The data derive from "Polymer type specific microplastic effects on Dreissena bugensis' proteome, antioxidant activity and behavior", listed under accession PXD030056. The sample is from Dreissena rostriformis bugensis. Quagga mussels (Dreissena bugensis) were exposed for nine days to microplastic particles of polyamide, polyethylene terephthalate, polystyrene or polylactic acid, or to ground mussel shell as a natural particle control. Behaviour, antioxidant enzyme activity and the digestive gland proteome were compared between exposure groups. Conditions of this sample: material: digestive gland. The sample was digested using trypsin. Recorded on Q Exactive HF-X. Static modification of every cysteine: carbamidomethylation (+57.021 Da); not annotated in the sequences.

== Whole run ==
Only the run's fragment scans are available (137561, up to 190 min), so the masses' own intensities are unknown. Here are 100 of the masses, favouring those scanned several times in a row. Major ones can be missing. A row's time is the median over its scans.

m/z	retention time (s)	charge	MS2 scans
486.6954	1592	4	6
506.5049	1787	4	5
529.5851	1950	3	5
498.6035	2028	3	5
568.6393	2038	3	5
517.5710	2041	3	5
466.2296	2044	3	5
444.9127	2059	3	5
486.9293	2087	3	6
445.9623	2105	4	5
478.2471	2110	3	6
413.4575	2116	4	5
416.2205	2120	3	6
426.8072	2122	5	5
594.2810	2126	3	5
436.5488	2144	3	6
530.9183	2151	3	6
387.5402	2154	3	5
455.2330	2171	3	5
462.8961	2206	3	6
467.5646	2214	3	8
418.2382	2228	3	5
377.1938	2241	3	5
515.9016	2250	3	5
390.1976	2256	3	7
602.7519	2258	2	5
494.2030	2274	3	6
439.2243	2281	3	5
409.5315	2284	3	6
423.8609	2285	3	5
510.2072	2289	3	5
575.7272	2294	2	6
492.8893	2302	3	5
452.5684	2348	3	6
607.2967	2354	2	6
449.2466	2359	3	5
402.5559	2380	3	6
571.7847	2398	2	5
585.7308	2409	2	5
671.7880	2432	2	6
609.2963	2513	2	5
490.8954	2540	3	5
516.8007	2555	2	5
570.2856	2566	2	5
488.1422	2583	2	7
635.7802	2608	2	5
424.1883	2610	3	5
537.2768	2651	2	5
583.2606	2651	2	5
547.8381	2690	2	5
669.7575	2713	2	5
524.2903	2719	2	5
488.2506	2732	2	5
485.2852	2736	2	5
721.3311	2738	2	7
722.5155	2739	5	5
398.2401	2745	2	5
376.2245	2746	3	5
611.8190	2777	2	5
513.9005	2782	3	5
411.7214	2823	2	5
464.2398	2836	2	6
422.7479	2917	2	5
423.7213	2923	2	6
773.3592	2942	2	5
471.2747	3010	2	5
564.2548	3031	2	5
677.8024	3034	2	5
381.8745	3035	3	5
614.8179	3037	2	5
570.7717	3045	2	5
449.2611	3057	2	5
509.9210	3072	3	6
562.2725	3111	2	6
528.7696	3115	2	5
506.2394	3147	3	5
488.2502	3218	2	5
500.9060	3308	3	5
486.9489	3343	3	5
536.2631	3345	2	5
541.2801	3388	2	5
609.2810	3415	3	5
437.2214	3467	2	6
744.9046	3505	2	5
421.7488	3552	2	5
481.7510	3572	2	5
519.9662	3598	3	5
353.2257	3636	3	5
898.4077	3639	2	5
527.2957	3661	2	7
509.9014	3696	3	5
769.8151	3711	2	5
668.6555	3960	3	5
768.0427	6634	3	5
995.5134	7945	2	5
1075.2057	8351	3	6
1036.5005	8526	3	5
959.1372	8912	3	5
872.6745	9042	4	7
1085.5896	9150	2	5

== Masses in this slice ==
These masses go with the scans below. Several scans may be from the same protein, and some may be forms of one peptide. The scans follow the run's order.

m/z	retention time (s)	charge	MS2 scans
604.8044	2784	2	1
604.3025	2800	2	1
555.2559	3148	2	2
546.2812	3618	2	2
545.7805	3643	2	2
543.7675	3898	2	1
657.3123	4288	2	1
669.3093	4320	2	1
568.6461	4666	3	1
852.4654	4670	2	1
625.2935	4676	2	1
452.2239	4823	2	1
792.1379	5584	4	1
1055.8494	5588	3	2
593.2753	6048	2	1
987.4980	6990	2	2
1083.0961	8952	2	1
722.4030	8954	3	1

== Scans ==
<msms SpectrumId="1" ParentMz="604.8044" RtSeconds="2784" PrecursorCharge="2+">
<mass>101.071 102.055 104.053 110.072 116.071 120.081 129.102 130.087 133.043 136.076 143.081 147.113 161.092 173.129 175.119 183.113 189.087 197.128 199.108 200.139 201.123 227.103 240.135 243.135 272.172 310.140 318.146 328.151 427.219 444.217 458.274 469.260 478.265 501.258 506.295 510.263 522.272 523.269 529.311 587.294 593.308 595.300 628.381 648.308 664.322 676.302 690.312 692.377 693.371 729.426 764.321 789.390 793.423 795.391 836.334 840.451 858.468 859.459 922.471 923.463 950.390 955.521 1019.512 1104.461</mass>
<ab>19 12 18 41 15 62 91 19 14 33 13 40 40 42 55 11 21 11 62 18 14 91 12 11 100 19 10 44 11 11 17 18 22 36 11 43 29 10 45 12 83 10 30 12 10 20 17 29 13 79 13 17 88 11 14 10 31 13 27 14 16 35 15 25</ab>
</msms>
Ions assigned: 175.119 is y_1+ +R | 522.272 is y_4+ +TVM[Oxidation] | 593.308 is y_5+ +A | 692.377 is y_6+ +V | 793.423 is y_7+ +T | 922.471 is y_8+ +E | 1019.512 is y_9+ +P | 510.263 is y_9++ | 189.087 is b_2+ +TS | 458.274 is y_4-CH4SO+ | 529.311 is y_5-CH4SO+ | 628.381 is y_6-CH4SO+ | 729.426 is y_7-CH4SO+ | 858.468 is y_8-CH4SO+ | 955.521 is y_9-CH4SO+ | 478.265 is y_9-CH4SO++ | 501.258 is y_9-H2O++ | 161.092 is a_2+ | 595.300 is precursor-H2O++ | 310.140 is internal-PET-H2O | 328.151 is internal-PET | 427.219 is internal-PETV | 102.055 is Imm-E | 104.053 is Imm-M
Proposed peptides: {"TSPETVATVM[Oxidation]R as its M+1 isotope": "very high, 99%"}
Protein: Peroxisomal bifunctional enzyme (DPMN_149444, A0A9D4FCQ3, Dreissena polymorpha)

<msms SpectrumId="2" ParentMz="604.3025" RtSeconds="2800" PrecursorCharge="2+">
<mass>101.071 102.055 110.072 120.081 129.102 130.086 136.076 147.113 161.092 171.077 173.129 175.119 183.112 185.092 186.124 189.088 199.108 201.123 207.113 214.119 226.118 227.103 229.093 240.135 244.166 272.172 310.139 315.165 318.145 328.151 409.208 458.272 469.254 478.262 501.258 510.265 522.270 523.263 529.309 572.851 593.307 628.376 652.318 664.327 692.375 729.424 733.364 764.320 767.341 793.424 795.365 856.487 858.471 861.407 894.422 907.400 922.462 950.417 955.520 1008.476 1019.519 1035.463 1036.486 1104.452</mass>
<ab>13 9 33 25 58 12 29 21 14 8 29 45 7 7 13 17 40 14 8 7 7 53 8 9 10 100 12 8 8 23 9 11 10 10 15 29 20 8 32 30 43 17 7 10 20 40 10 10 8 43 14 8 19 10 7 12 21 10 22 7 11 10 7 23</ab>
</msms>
Ions assigned: 175.119 is y_1+ +R | 522.270 is y_4+ +TVM[Oxidation] | 593.307 is y_5+ +A | 692.375 is y_6+ +V | 793.424 is y_7+ +T | 922.462 is y_8+ +E | 1019.519 is y_9+ +P | 510.265 is y_9++ | 189.088 is b_2+ +TS | 458.272 is y_4-CH4SO+ | 529.309 is y_5-CH4SO+ | 628.376 is y_6-CH4SO+ | 729.424 is y_7-CH4SO+ | 858.471 is y_8-CH4SO+ | 955.520 is y_9-CH4SO+ | 478.262 is y_9-CH4SO++ | 501.258 is y_9-H2O++ | 171.077 is b_2-H2O+ | 161.092 is a_2+ | 310.139 is internal-PET-H2O | 328.151 is internal-PET | 102.055 is Imm-E
Proposed peptides: {"TSPETVATVM[Oxidation]R": "very high, 99%"}
Protein: Peroxisomal bifunctional enzyme (DPMN_149444, A0A9D4FCQ3, Dreissena polymorpha)

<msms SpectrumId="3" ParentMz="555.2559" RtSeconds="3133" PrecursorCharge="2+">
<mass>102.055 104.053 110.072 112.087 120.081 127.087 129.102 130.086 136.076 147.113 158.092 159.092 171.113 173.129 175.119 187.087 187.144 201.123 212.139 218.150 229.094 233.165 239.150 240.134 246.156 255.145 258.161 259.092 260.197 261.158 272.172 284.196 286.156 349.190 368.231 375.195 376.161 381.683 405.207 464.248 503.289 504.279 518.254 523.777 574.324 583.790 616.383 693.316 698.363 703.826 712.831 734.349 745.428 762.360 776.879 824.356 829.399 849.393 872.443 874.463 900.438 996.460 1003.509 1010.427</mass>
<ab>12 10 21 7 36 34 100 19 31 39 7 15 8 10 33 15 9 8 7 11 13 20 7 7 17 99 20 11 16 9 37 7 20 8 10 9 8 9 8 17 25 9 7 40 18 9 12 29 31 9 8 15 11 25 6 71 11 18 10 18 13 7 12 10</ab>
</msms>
Ions assigned: 147.113 is y_1+ +K | 260.197 is y_2+ +I | 503.289 is y_5+ +GAD | 574.324 is y_6+ +A | 734.349 is y_7+ +C | 229.094 is b_3+ +GGN | 376.161 is b_4+ +F | 129.102 is y_1-H2O+ | 130.086 is y_1-NH3+ | 120.081 is Imm-F
Proposed peptides: {"GGNFCAGADIK": "very high, 99%"}
Protein: Peroxisomal bifunctional enzyme (DPMN_149444, A0A9D4FCQ3, Dreissena polymorpha)

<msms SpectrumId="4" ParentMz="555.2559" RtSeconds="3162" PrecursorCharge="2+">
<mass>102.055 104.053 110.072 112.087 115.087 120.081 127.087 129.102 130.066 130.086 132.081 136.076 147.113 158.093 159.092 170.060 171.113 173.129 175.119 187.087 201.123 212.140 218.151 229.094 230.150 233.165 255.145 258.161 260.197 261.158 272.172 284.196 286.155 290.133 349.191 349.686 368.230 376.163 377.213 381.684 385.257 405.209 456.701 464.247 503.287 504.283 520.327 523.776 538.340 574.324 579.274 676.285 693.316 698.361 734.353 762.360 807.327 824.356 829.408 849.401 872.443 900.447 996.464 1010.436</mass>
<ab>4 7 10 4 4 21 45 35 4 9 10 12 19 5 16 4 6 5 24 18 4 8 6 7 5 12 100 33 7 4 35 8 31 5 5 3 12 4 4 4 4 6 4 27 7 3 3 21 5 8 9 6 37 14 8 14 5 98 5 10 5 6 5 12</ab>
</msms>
Same precursor as scan 3 and at about the same time. Shared peaks include scan 3's b_3+, b_4+, y_1+, y_2+, y_5+, y_6+ and y_7+.
Ions assigned: 147.113 is y_1+ +K | 260.197 is y_2+ +I | 503.287 is y_5+ +GAD | 574.324 is y_6+ +A | 734.353 is y_7+ +C | 229.094 is b_3+ +GGN | 376.163 is b_4+ +F | 129.102 is y_1-H2O+ | 130.086 is y_1-NH3+ | 120.081 is Imm-F
Proposed peptides: {"GGNFCAGADIK": "high, 90%"}
Protein: Peroxisomal bifunctional enzyme (DPMN_149444, A0A9D4FCQ3, Dreissena polymorpha)

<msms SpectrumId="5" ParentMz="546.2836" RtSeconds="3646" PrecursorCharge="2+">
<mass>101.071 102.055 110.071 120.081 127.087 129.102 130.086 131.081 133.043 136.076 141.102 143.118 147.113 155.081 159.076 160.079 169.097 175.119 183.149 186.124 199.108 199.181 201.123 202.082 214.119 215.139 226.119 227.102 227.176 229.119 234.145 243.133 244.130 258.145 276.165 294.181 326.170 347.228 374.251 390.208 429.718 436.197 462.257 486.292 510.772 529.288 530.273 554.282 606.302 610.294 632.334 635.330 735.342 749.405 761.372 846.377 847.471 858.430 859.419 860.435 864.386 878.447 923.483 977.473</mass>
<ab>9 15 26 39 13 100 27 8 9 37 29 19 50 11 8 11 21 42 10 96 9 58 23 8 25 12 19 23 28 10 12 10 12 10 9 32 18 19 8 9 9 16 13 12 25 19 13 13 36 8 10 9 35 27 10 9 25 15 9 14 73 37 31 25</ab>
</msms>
Ions assigned: 175.119 is y_1+ +R | 276.165 is y_2+ +T | 436.197 is y_3+ +C | 606.302 is y_5+ +GI | 735.342 is y_6+ +E | 864.386 is y_7+ +E | 977.473 is y_8+ +L | 227.176 is b_2+ +IL | 846.377 is y_7-H2O+ | 199.181 is a_2+ | 102.055 is Imm-E | 133.043 is Imm-C(cam)
Proposed peptides: {"ILEEGICTR as its M+1 isotope": "very high, 99%"}
Protein: Peroxisomal bifunctional enzyme (DPMN_149444, A0A9D4FCQ3, Dreissena polymorpha)

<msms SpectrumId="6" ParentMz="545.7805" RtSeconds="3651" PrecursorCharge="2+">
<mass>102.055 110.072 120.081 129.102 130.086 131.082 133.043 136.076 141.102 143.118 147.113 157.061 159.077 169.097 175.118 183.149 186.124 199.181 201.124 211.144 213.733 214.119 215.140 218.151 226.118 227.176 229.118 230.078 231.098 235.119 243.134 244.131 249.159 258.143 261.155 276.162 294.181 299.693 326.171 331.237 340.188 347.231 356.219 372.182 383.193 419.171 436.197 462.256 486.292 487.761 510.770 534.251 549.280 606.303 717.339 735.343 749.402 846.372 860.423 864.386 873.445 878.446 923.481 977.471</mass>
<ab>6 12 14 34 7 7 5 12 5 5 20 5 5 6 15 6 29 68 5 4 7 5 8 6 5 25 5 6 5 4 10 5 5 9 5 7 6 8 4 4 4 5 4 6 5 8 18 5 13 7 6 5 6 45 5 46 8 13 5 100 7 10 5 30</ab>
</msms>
Ions assigned: 175.118 is y_1+ +R | 436.197 is y_3+ +CT | 549.280 is y_4+ +I | 606.303 is y_5+ +G | 735.343 is y_6+ +E | 864.386 is y_7+ +E | 977.471 is y_8+ +L | 227.176 is b_2+ +IL | 356.219 is b_3+ +E | 419.171 is y_3-NH3+ | 717.339 is y_6-H2O+ | 846.372 is y_7-H2O+ | 199.181 is a_2+ | 215.140 is internal-LE-CO | 243.134 is internal-LE | 102.055 is Imm-E | 133.043 is Imm-C(cam)
Proposed peptides: {"ILEEGICTR": "very high, 99%"}
Protein: Peroxisomal bifunctional enzyme (DPMN_149444, A0A9D4FCQ3, Dreissena polymorpha)

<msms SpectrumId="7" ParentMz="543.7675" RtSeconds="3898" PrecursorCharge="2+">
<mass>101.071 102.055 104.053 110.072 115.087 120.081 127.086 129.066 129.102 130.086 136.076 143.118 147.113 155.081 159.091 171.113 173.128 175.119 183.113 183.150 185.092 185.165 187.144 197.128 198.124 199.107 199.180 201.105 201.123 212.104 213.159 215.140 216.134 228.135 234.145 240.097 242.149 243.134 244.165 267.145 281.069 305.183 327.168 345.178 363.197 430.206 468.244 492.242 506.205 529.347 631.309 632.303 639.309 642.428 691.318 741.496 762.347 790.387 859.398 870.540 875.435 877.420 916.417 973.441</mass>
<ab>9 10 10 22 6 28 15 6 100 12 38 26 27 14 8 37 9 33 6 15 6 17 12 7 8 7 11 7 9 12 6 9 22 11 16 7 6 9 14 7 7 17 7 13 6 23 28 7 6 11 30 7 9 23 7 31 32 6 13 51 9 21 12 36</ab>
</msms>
Ions assigned: 147.113 is y_1+ +K | 234.145 is y_2+ +S | 305.183 is y_3+ +A | 468.244 is y_4+ +Y | 762.347 is y_6+ +M[Oxidation]F | 859.398 is y_7+ +P | 430.206 is y_7++ | 916.417 is y_8+ +G | 973.441 is y_9+ +G | 171.113 is b_2+ +LG | 228.135 is b_3+ +G | 129.102 is y_1-H2O+ | 130.086 is y_1-NH3+ | 216.134 is y_2-H2O+ | 143.118 is a_2+ | 212.104 is internal-GGP | 104.053 is Imm-M | 120.081 is Imm-F | 136.076 is Imm-Y
Proposed peptides: {"LGGPM[Oxidation]FYASK": "very high, 98%"}
Protein: Peroxisomal bifunctional enzyme (DPMN_149444, A0A9D4FCQ3, Dreissena polymorpha)

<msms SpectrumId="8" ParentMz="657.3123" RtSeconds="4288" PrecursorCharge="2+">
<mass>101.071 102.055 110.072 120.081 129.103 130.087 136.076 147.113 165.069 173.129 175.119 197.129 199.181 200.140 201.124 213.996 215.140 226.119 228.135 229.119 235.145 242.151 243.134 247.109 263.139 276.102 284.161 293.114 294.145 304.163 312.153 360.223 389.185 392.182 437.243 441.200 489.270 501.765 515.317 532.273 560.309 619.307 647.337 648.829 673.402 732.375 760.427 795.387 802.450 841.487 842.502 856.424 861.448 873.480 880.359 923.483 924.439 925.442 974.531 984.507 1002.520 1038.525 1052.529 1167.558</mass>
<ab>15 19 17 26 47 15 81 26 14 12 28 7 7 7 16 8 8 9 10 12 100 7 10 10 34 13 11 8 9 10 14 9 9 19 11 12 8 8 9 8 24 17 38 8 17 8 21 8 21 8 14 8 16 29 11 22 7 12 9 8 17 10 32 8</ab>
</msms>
Ions assigned: 147.113 is y_1+ +K | 925.442 is y_8+ | 1038.525 is y_9+ +L | 276.102 is b_2+ +M[Oxidation]Q | 389.185 is b_3+ +L | 129.103 is y_1-H2O+ | 130.087 is y_1-NH3+ | 861.448 is y_8-CH4SO+ | 974.531 is y_9-CH4SO+ | 101.071 is Imm-Q | 102.055 is Imm-E | 120.081 is Imm-F
Proposed peptides: {"M[Oxidation]QLAM[Oxidation]INEGFK": "very low, 35%", "anything else": "moderate, 65%"}
Protein: Peroxisomal bifunctional enzyme (DPMN_149444, A0A9D4FCQ3, Dreissena polymorpha), if the peptide is right

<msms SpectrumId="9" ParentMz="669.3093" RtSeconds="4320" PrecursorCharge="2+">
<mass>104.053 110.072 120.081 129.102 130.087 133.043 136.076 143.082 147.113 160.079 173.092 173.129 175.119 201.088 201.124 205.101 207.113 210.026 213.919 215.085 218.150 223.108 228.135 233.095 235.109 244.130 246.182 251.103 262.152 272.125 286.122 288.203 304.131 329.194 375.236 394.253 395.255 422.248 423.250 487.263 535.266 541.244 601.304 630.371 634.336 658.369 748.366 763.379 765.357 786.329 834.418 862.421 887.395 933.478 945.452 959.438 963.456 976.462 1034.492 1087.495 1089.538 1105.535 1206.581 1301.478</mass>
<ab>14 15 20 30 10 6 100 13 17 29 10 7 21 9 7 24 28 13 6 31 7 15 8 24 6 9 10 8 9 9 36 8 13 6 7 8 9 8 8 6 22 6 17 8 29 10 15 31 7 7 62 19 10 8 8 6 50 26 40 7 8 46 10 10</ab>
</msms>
Ions assigned: 175.119 is y_1+ +R | 262.152 is y_2+ +S | 375.236 is y_3+ +L | 535.266 is y_4+ +C | 634.336 is y_5+ +V | 763.379 is y_6+ +E | 834.418 is y_7+ +A | 1034.492 is y_9+ +GE[Methyl] | 1105.535 is y_10+ +A | 1206.581 is y_11+ +T | 233.095 is b_2+ +MT | 304.131 is b_3+ +A | 215.085 is b_2-H2O+ | 286.122 is b_3-H2O+ | 205.101 is a_2+ | 272.125 is internal-AGE[Methyl] | 104.053 is Imm-M | 133.043 is Imm-C(cam)
Proposed peptides: {"MTAGE[Methyl]AEVCLSR": "very low, 35%", "anything else": "moderate, 65%"}
Protein: Peroxisomal bifunctional enzyme (DPMN_149444, A0A9D4FCQ3, Dreissena polymorpha), if the peptide is right

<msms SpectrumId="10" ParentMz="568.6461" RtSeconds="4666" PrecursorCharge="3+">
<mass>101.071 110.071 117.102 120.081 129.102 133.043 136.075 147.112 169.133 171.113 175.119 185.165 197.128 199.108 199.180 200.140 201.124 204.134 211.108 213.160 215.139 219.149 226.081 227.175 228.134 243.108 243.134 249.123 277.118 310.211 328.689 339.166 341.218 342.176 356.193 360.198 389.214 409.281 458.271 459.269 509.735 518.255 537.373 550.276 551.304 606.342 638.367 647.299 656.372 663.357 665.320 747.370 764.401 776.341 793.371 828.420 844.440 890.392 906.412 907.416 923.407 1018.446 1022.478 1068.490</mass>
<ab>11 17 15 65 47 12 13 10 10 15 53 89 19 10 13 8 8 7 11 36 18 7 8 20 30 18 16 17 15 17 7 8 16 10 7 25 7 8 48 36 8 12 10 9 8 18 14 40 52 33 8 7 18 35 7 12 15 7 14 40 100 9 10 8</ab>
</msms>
Ions assigned: 175.119 is y_1+ +R | 360.198 is y_3+ +AN | 459.269 is y_4+ +V | 606.342 is y_5+ +F | 663.357 is y_6+ +G | 764.401 is y_7+ +T | 1068.490 is y_10+ +GSC | 537.373 is b_5+ | 747.370 is y_7-NH3+ | 906.412 is y_8-H2O+ | 907.416 is y_8-NH3+ | 204.134 is b_4-NH3++ | 310.211 is b_6-NH3++ | 409.281 is internal-VPVL | 120.081 is Imm-F | 133.043 is Imm-C(cam)
Proposed peptides: {"KVPVLVGSCTGFVANR": "very high, 99%"}
Protein: Peroxisomal bifunctional enzyme (DPMN_149444, A0A9D4FCQ3, Dreissena polymorpha)

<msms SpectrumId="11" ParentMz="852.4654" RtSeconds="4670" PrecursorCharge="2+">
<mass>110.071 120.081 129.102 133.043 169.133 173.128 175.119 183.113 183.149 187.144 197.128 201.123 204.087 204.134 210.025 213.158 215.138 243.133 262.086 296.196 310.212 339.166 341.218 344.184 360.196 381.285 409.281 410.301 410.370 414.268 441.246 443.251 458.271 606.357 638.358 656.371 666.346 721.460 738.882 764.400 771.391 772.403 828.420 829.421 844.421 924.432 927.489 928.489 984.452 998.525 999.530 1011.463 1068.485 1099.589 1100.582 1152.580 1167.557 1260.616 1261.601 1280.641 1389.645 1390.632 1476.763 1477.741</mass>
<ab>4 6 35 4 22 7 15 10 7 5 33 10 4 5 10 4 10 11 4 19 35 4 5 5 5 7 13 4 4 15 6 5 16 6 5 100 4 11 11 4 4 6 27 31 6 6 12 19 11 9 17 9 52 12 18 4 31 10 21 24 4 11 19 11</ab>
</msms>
The same neutral mass as scan 10, in a different charge state and at about the same time. Shared peaks include that scan's y_1+, y_3+, y_7+ and y_10+.
Ions assigned: 175.119 is y_1+ +R | 360.196 is y_3+ +AN | 764.400 is y_7+ | 924.432 is y_8+ +C | 1011.463 is y_9+ +S | 1068.485 is y_10+ +G | 1167.557 is y_11+ +V | 1280.641 is y_12+ +L | 1476.763 is y_14+ +PV | 738.882 is y_14++ | 296.196 is internal-VPV | 310.212 is internal-PVL | 409.281 is internal-VPVL | 120.081 is Imm-F | 133.043 is Imm-C(cam)
Proposed peptides: {"KVPVLVGSCTGFVANR": "very high, 99%"}
Protein: Peroxisomal bifunctional enzyme (DPMN_149444, A0A9D4FCQ3, Dreissena polymorpha)

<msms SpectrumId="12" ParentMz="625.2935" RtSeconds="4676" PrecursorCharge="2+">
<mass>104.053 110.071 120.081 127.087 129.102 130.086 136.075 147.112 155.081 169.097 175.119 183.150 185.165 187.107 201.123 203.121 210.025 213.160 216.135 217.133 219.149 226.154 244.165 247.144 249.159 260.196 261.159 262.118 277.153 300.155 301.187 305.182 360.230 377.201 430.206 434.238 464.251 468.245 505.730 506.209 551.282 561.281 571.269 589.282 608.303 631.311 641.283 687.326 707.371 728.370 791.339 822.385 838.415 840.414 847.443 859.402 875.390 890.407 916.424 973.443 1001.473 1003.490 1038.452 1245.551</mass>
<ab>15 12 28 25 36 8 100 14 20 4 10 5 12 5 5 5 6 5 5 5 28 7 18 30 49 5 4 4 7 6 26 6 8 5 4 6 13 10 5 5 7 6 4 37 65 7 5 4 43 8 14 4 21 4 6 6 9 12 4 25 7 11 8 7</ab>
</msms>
Against scan 7, this peptide measures about 163.05 Da heavier. The peaks in common include scan 7's y_1+, y_3+, y_4+, y_7+, y_7++, y_8+ and y_9+.
Ions assigned: 147.112 is y_1+ +K | 305.182 is y_3+ +AS | 468.245 is y_4+ +Y | 859.402 is y_7+ +PM[Oxidation]F | 430.206 is y_7++ | 916.424 is y_8+ +G | 973.443 is y_9+ +G | 277.153 is b_2+ +YL | 129.102 is y_1-H2O+ | 130.086 is y_1-NH3+ | 216.135 is y_2-H2O+ | 249.159 is a_2+ | 104.053 is Imm-M | 120.081 is Imm-F | 136.075 is Imm-Y
Proposed peptides: {"YLGGPM[Oxidation]FYASK": "moderate, 75%", "anything else": "very low, 25%"}
Protein: Peroxisomal bifunctional enzyme (DPMN_149444, A0A9D4FCQ3, Dreissena polymorpha), if the peptide is right
Likely interfering peptide: VFLVSDPDTEK, 2+, precursor 625.32. Ions: 247.144 is b_2+ | 360.230 is b_3+ | 377.201 is y_3+ | 589.282 is y_5+ | 791.339 is y_7+ | 890.407 is y_8+ | 1003.490 is y_9+

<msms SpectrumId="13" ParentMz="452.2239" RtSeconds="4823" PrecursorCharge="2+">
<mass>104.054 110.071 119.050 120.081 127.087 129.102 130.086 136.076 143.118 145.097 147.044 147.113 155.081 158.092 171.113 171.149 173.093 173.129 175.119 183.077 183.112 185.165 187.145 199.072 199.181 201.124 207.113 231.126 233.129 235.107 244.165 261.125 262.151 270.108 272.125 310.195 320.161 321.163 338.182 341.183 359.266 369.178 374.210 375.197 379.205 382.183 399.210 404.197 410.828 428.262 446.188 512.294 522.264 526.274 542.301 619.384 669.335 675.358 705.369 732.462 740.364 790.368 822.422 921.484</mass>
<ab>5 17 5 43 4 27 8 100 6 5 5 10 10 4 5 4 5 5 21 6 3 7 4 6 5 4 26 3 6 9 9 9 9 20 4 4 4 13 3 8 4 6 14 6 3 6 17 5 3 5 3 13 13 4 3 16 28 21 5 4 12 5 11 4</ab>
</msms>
Ions assigned: 175.119 is y_1+ +R | 375.197 is y_3+ +AE | 522.264 is y_4+ +F | 669.335 is y_5+ +F | 740.364 is y_6+ +A | 235.107 is b_2+ +YA | 382.183 is b_3+ +F | 158.092 is y_1-NH3+ | 207.113 is a_2+ | 120.081 is Imm-F | 136.076 is Imm-Y
Proposed peptides: {"YAFFAER": "moderate, 80%", "anything else": "very low, 20%"}
Protein: Peroxisomal bifunctional enzyme (DPMN_149444, A0A9D4FCQ3, Dreissena polymorpha), if the peptide is right

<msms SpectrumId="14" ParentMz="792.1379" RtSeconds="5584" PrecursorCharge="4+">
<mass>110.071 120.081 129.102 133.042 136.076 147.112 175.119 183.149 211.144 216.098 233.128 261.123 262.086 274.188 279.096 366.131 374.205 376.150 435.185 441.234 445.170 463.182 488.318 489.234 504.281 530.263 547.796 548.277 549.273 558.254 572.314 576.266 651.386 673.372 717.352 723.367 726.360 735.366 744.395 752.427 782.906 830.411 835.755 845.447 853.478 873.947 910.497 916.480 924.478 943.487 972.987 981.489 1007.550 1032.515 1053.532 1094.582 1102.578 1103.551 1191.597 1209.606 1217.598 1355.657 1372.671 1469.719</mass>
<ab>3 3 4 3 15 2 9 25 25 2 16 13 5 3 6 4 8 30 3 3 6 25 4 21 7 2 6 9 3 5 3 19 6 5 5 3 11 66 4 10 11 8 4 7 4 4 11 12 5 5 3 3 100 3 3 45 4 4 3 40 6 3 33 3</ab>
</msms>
Ions assigned: 147.112 is y_1+ +K | 572.314 is y_5+ | 673.372 is y_6+ +T | 744.395 is y_7+ +A | 845.447 is y_8+ +T | 916.480 is y_9+ +A | 1102.578 is y_11+ +SV | 1217.598 is y_12+ +D | 723.367 is y_14++ +DI | 873.947 is y_17++ +STL | 924.478 is y_18++ +T | 981.489 is y_19++ +N | 262.086 is b_2+ +TC | 830.411 is b_7+ | 943.487 is b_8+ +L | 129.102 is y_1-H2O+ | 972.987 is y_19-NH3++ | 133.042 is Imm-C(cam)
Proposed peptides: {"TCKPETILCTNTSTLDIDSVATATGRPDK": "high, 90%"}
Protein: Peroxisomal bifunctional enzyme (DPMN_149444, A0A9D4FCQ3, Dreissena polymorpha)
Likely interfering peptide: LPYDSPGTTYTLVR, 2+, precursor 791.91. Ions: 175.119 is y_1+ | 211.144 is b_2+ | 274.188 is y_2+ | 374.205 is b_3+ | 488.318 is y_4+ | 489.234 is b_4+ | 576.266 is b_5+ | 651.386 is y_5+ | 752.427 is y_6+ | 853.478 is y_7+ | 910.497 is y_8+ | 1007.550 is y_9+ | 1094.582 is y_10+ | 1209.606 is y_11+ | 1372.671 is y_12+ | 1469.719 is y_13+

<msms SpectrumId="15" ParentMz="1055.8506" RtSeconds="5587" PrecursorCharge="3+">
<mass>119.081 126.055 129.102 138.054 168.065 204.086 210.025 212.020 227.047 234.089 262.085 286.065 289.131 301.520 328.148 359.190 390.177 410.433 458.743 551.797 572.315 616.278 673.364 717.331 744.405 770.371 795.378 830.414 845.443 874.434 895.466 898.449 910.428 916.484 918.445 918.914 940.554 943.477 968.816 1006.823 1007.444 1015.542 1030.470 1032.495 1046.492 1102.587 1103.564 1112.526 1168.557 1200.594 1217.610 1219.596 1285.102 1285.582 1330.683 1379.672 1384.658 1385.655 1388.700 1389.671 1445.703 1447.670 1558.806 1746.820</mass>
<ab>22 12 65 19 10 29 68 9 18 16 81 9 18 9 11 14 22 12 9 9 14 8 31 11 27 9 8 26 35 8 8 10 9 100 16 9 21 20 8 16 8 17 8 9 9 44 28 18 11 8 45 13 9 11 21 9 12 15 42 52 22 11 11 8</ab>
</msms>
Same neutral mass as scan 14, at another charge and at about the same time. The peaks in common include scan 14's b_8+, y_5+, y_6+, y_7+, y_8+, y_9+, y_11+ and y_12+.
Ions assigned: 359.190 is y_3+ +PDK | 572.315 is y_5+ +GR | 673.364 is y_6+ +T | 744.405 is y_7+ +A | 845.443 is y_8+ +T | 916.484 is y_9+ +A | 458.743 is y_9++ | 1015.542 is y_10+ +V | 1102.587 is y_11+ +S | 551.797 is y_11++ | 1217.610 is y_12+ +D | 1330.683 is y_13+ +I | 1445.703 is y_14+ +D | 1558.806 is y_15+ +L | 1168.557 is y_22++ | 1388.700 is y_26++ | 262.085 is b_2+ +TC | 390.177 is b_3+ +K | 616.278 is b_5+ +PE | 717.331 is b_6+ +T | 830.414 is b_7+ +I | 943.477 is b_8+ +L | 918.445 is b_16++ | 1032.495 is b_18++ +ID | 129.102 is y_1-H2O+ | 1200.594 is y_12-NH3+ | 1379.672 is y_26-H2O++ | 795.378 is b_14-H2O++ | 234.089 is a_2+ | 289.131 is internal-CK | 328.148 is internal-PET
Proposed peptides: {"TCKPETILCTNTSTLDIDSVATATGRPDK": "very high, 99%"}
Protein: Peroxisomal bifunctional enzyme (DPMN_149444, A0A9D4FCQ3, Dreissena polymorpha)

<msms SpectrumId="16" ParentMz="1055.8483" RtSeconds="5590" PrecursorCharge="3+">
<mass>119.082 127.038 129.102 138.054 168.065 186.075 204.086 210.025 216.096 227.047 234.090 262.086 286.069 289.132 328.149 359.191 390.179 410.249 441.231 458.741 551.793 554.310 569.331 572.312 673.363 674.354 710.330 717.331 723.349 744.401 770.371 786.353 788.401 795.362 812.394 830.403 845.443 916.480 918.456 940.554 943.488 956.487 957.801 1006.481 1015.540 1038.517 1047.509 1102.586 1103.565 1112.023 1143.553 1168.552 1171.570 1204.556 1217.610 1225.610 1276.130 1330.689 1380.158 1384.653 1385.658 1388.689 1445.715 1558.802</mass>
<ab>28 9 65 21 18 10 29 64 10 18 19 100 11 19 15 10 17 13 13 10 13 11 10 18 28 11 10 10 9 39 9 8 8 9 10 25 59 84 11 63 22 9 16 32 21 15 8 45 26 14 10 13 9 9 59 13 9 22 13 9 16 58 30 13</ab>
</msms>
Same neutral mass as scan 14, at another charge and at about the same time. Shared peaks include scan 14's b_8+, y_5+, y_6+, y_7+, y_8+, y_9+, y_11+ and y_12+.
Ions assigned: 359.191 is y_3+ +PDK | 572.312 is y_5+ +GR | 673.363 is y_6+ +T | 744.401 is y_7+ +A | 845.443 is y_8+ +T | 916.480 is y_9+ +A | 458.741 is y_9++ | 1015.540 is y_10+ +V | 1102.586 is y_11+ +S | 551.793 is y_11++ | 1217.610 is y_12+ +D | 1330.689 is y_13+ +I | 1445.715 is y_14+ +D | 1558.802 is y_15+ +L | 1112.023 is y_21++ | 1168.552 is y_22++ +L | 1388.689 is y_26++ | 262.086 is b_2+ +TC | 390.179 is b_3+ +K | 830.403 is b_7+ | 943.488 is b_8+ +L | 1204.556 is b_10+ +CT | 710.330 is b_12++ +NT | 129.102 is y_1-H2O+ | 554.310 is y_5-H2O+ | 1380.158 is y_26-NH3++ | 812.394 is b_7-H2O+ | 795.362 is b_14-H2O++ | 234.090 is a_2+ | 216.096 is internal-TN | 289.132 is internal-CK | 328.149 is internal-PET | 441.231 is internal-PETI
Proposed peptides: {"TCKPETILCTNTSTLDIDSVATATGRPDK": "very high, 99%"}
Protein: Peroxisomal bifunctional enzyme (DPMN_149444, A0A9D4FCQ3, Dreissena polymorpha)

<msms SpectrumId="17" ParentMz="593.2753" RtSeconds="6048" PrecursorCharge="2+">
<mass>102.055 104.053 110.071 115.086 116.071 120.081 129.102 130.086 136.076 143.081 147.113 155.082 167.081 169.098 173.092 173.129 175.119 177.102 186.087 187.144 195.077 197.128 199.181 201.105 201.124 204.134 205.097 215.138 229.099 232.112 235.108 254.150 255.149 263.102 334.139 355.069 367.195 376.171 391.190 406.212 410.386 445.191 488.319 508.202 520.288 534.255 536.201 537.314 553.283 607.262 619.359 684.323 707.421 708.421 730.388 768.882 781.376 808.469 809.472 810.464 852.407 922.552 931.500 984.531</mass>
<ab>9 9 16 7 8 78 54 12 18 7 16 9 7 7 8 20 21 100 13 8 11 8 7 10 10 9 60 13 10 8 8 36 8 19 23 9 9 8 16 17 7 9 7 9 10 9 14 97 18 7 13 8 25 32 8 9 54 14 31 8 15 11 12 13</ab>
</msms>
Ions assigned: 147.113 is y_1+ +K | 406.212 is y_3+ +CV | 553.283 is y_4+ +F | 684.323 is y_5+ +M | 781.376 is y_6+ +P | 391.190 is y_6++ | 852.407 is y_7+ +A | 205.097 is b_2+ +GF | 334.139 is b_3+ +E | 129.102 is y_1-H2O+ | 130.086 is y_1-NH3+ | 177.102 is a_2+ | 376.171 is internal-PMF | 536.201 is internal-PMFC | 102.055 is Imm-E | 104.053 is Imm-M | 120.081 is Imm-F
Proposed peptides: {"GFEAPMFCVK": "very high, 99%"}
Protein: Peroxisomal bifunctional enzyme (DPMN_149444, A0A9D4FCQ3, Dreissena polymorpha)
Likely interfering peptide: FDLTGIPPAPR, 2+, precursor 592.33. Ions: 175.119 is y_1+ | 263.102 is b_2+ | 534.255 is b_5+ | 537.314 is y_5+ | 707.421 is y_7+ | 808.469 is y_8+

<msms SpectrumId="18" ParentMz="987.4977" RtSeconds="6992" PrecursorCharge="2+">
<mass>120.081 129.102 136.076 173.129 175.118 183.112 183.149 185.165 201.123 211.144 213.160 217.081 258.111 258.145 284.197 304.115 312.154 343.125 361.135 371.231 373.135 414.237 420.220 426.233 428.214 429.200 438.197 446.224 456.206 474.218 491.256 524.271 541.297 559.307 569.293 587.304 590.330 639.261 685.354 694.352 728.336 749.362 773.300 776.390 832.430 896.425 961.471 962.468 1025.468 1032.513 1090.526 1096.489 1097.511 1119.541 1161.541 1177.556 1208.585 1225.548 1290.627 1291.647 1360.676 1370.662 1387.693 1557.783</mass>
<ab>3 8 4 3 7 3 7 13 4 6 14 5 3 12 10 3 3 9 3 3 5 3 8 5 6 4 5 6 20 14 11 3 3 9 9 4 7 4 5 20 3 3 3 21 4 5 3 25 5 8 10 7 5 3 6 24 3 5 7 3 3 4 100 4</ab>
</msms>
Ions assigned: 175.118 is y_1+ +R | 420.220 is y_4+ +GTS | 491.256 is y_5+ +A | 1090.526 is y_10+ | 1177.556 is y_11+ +S | 1387.693 is y_13+ +PL | 694.352 is y_13++ | 201.123 is b_2+ +LS | 474.218 is b_5+ +ESG | 587.304 is b_6+ +L | 1370.662 is y_13-NH3+ | 183.112 is b_2-H2O+ | 312.154 is b_3-H2O+ | 456.206 is b_5-H2O+ | 569.293 is b_6-H2O+ | 173.129 is a_2+ | 446.224 is a_5+ | 559.307 is a_6+ | 183.149 is internal-LP-CO | 211.144 is internal-LP | 217.081 is internal-SE | 258.145 is internal-SGL | 304.115 is internal-SES | 361.135 is internal-SESG
Proposed peptides: {"LSESGLPLSK[Formyl]WGEAAGTSR": "high, 85%", "anything else": "very low, 15%"}
Protein: Peroxisomal bifunctional enzyme (DPMN_149444, A0A9D4FCQ3, Dreissena polymorpha)

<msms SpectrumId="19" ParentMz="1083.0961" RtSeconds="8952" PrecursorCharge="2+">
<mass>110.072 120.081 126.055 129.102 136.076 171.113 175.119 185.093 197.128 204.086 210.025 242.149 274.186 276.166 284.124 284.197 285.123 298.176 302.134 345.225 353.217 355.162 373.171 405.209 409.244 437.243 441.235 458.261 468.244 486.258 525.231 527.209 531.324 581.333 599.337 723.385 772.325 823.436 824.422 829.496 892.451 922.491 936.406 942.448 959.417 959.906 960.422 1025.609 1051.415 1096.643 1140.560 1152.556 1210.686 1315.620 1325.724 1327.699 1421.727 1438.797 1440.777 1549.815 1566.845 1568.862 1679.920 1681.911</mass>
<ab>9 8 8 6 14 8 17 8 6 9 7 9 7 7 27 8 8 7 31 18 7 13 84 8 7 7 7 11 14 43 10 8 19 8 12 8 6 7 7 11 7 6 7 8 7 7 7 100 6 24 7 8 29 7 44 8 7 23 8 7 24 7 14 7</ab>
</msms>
Ions assigned: 175.119 is y_1+ +R | 274.186 is y_2+ +V | 345.225 is y_3+ +A | 531.324 is y_5+ +SV | 829.496 is y_8+ +NAL | 1025.609 is y_10+ +PV | 1096.643 is y_11+ +A | 1210.686 is y_12+ +N | 1325.724 is y_13+ +D | 1438.797 is y_14+ +L | 1566.845 is y_15+ +Q | 1679.920 is y_16+ +I | 302.134 is b_3+ +DSV | 373.171 is b_4+ +A | 486.258 is b_5+ +I | 599.337 is b_6+ +I | 1549.815 is y_15-NH3+ | 284.124 is b_3-H2O+ | 355.162 is b_4-H2O+ | 468.244 is b_5-H2O+ | 581.333 is b_6-H2O+ | 458.261 is a_5+ | 171.113 is internal-VA | 197.128 is internal-PV | 242.149 is internal-IQ | 284.197 is internal-VAI
Proposed peptides: {"DSVAIIQLDNAPVNALSVAVR": "very high, 99%"}
Protein: Peroxisomal bifunctional enzyme (DPMN_149444, A0A9D4FCQ3, Dreissena polymorpha)

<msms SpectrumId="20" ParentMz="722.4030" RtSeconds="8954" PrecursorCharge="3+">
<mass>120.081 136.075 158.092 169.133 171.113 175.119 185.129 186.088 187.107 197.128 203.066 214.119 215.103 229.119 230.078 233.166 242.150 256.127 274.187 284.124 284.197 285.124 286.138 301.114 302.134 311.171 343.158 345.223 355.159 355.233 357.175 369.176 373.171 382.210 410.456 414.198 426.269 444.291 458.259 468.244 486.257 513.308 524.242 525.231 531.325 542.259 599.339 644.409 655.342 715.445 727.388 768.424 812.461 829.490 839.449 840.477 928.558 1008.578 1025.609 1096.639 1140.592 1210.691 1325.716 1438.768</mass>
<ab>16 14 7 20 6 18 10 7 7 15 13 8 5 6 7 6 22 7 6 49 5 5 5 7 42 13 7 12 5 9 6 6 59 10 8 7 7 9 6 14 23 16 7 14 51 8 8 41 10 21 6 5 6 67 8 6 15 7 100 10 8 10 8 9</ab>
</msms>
The same neutral mass as scan 19, at another charge and at about the same time. Recurring here: that scan's y_2+, y_3+, y_5+, y_8+, y_10+, y_11+, y_12+ and y_13+.
Ions assigned: 175.119 is y_1+ +R | 274.187 is y_2+ +V | 345.223 is y_3+ +A | 444.291 is y_4+ +V | 531.325 is y_5+ +S | 644.409 is y_6+ +L | 715.445 is y_7+ +A | 829.490 is y_8+ +N | 928.558 is y_9+ +V | 1025.609 is y_10+ +P | 513.308 is y_10++ | 1096.639 is y_11+ +A | 1210.691 is y_12+ +N | 1325.716 is y_13+ +D | 203.066 is b_2+ +DS | 302.134 is b_3+ +V | 373.171 is b_4+ +A | 486.257 is b_5+ +I | 599.339 is b_6+ +I | 840.477 is b_8+ +QL | 1140.592 is b_11+ +DNA | 158.092 is y_1-NH3+ | 812.461 is y_8-NH3+ | 1008.578 is y_10-NH3+ | 284.124 is b_3-H2O+ | 355.159 is b_4-H2O+ | 468.244 is b_5-H2O+ | 458.259 is a_5+ | 169.133 is internal-PV-CO | 171.113 is internal-VA | 185.129 is internal-AI | 186.088 is internal-NA | 187.107 is internal-SV | 197.128 is internal-PV | 214.119 is internal-VN | 229.119 is internal-LD | 230.078 is internal-DN | 242.150 is internal-IQ | 284.197 is internal-VAI | 301.114 is internal-DNA | 311.171 is internal-PVN | 343.158 is internal-LDN | 355.233 is internal-IIQ | 357.175 is internal-QLD | 382.210 is internal-NAPV | 414.198 is internal-LDNA | 426.269 is internal-AIIQ
Proposed peptides: {"DSVAIIQLDNAPVNALSVAVR": "very high, 99%"}
Protein: Peroxisomal bifunctional enzyme (DPMN_149444, A0A9D4FCQ3, Dreissena polymorpha)

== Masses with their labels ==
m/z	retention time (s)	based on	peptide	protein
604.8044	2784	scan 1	TSPETVATVM[Oxidation]R as its M+1 isotope	Peroxisomal bifunctional enzyme (A0A9D4FCQ3)
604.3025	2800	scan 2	TSPETVATVM[Oxidation]R	Peroxisomal bifunctional enzyme (A0A9D4FCQ3)
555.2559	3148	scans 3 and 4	GGNFCAGADIK	Peroxisomal bifunctional enzyme (A0A9D4FCQ3)
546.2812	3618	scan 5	ILEEGICTR as its M+1 isotope	Peroxisomal bifunctional enzyme (A0A9D4FCQ3)
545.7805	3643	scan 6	ILEEGICTR	Peroxisomal bifunctional enzyme (A0A9D4FCQ3)
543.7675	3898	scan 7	LGGPM[Oxidation]FYASK	Peroxisomal bifunctional enzyme (A0A9D4FCQ3)
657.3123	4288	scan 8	M[Oxidation]QLAM[Oxidation]INEGFK (only a guess)	Peroxisomal bifunctional enzyme (A0A9D4FCQ3), if the peptide is right
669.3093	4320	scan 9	MTAGE[Methyl]AEVCLSR (only a guess)	Peroxisomal bifunctional enzyme (A0A9D4FCQ3), if the peptide is right
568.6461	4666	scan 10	KVPVLVGSCTGFVANR	Peroxisomal bifunctional enzyme (A0A9D4FCQ3)
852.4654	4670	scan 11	KVPVLVGSCTGFVANR	Peroxisomal bifunctional enzyme (A0A9D4FCQ3)
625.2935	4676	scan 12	YLGGPM[Oxidation]FYASK (uncertain)	Peroxisomal bifunctional enzyme (A0A9D4FCQ3), if the peptide is right
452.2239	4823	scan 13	YAFFAER (uncertain)	Peroxisomal bifunctional enzyme (A0A9D4FCQ3), if the peptide is right
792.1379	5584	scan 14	TCKPETILCTNTSTLDIDSVATATGRPDK	Peroxisomal bifunctional enzyme (A0A9D4FCQ3)
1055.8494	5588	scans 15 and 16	TCKPETILCTNTSTLDIDSVATATGRPDK	Peroxisomal bifunctional enzyme (A0A9D4FCQ3)
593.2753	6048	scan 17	GFEAPMFCVK	Peroxisomal bifunctional enzyme (A0A9D4FCQ3)
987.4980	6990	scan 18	LSESGLPLSK[Formyl]WGEAAGTSR	Peroxisomal bifunctional enzyme (A0A9D4FCQ3)
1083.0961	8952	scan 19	DSVAIIQLDNAPVNALSVAVR	Peroxisomal bifunctional enzyme (A0A9D4FCQ3)
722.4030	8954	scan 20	DSVAIIQLDNAPVNALSVAVR	Peroxisomal bifunctional enzyme (A0A9D4FCQ3)

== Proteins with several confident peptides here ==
- Scans 1, 2, 3, 4, 5, 6, 7, 10, 11, 14, 15, 16, 17, 18, 19 and 20: 9 peptides of Peroxisomal bifunctional enzyme (DPMN_149444, A0A9D4FCQ3, Dreissena polymorpha). These scans cover residues 8-28, 53-63, 225-234, 400-428, 452-462, 469-484, 634-642, 660-669 and 701-719 of its 720 residues. Scans 8, 9, 12 and 13 may belong here too.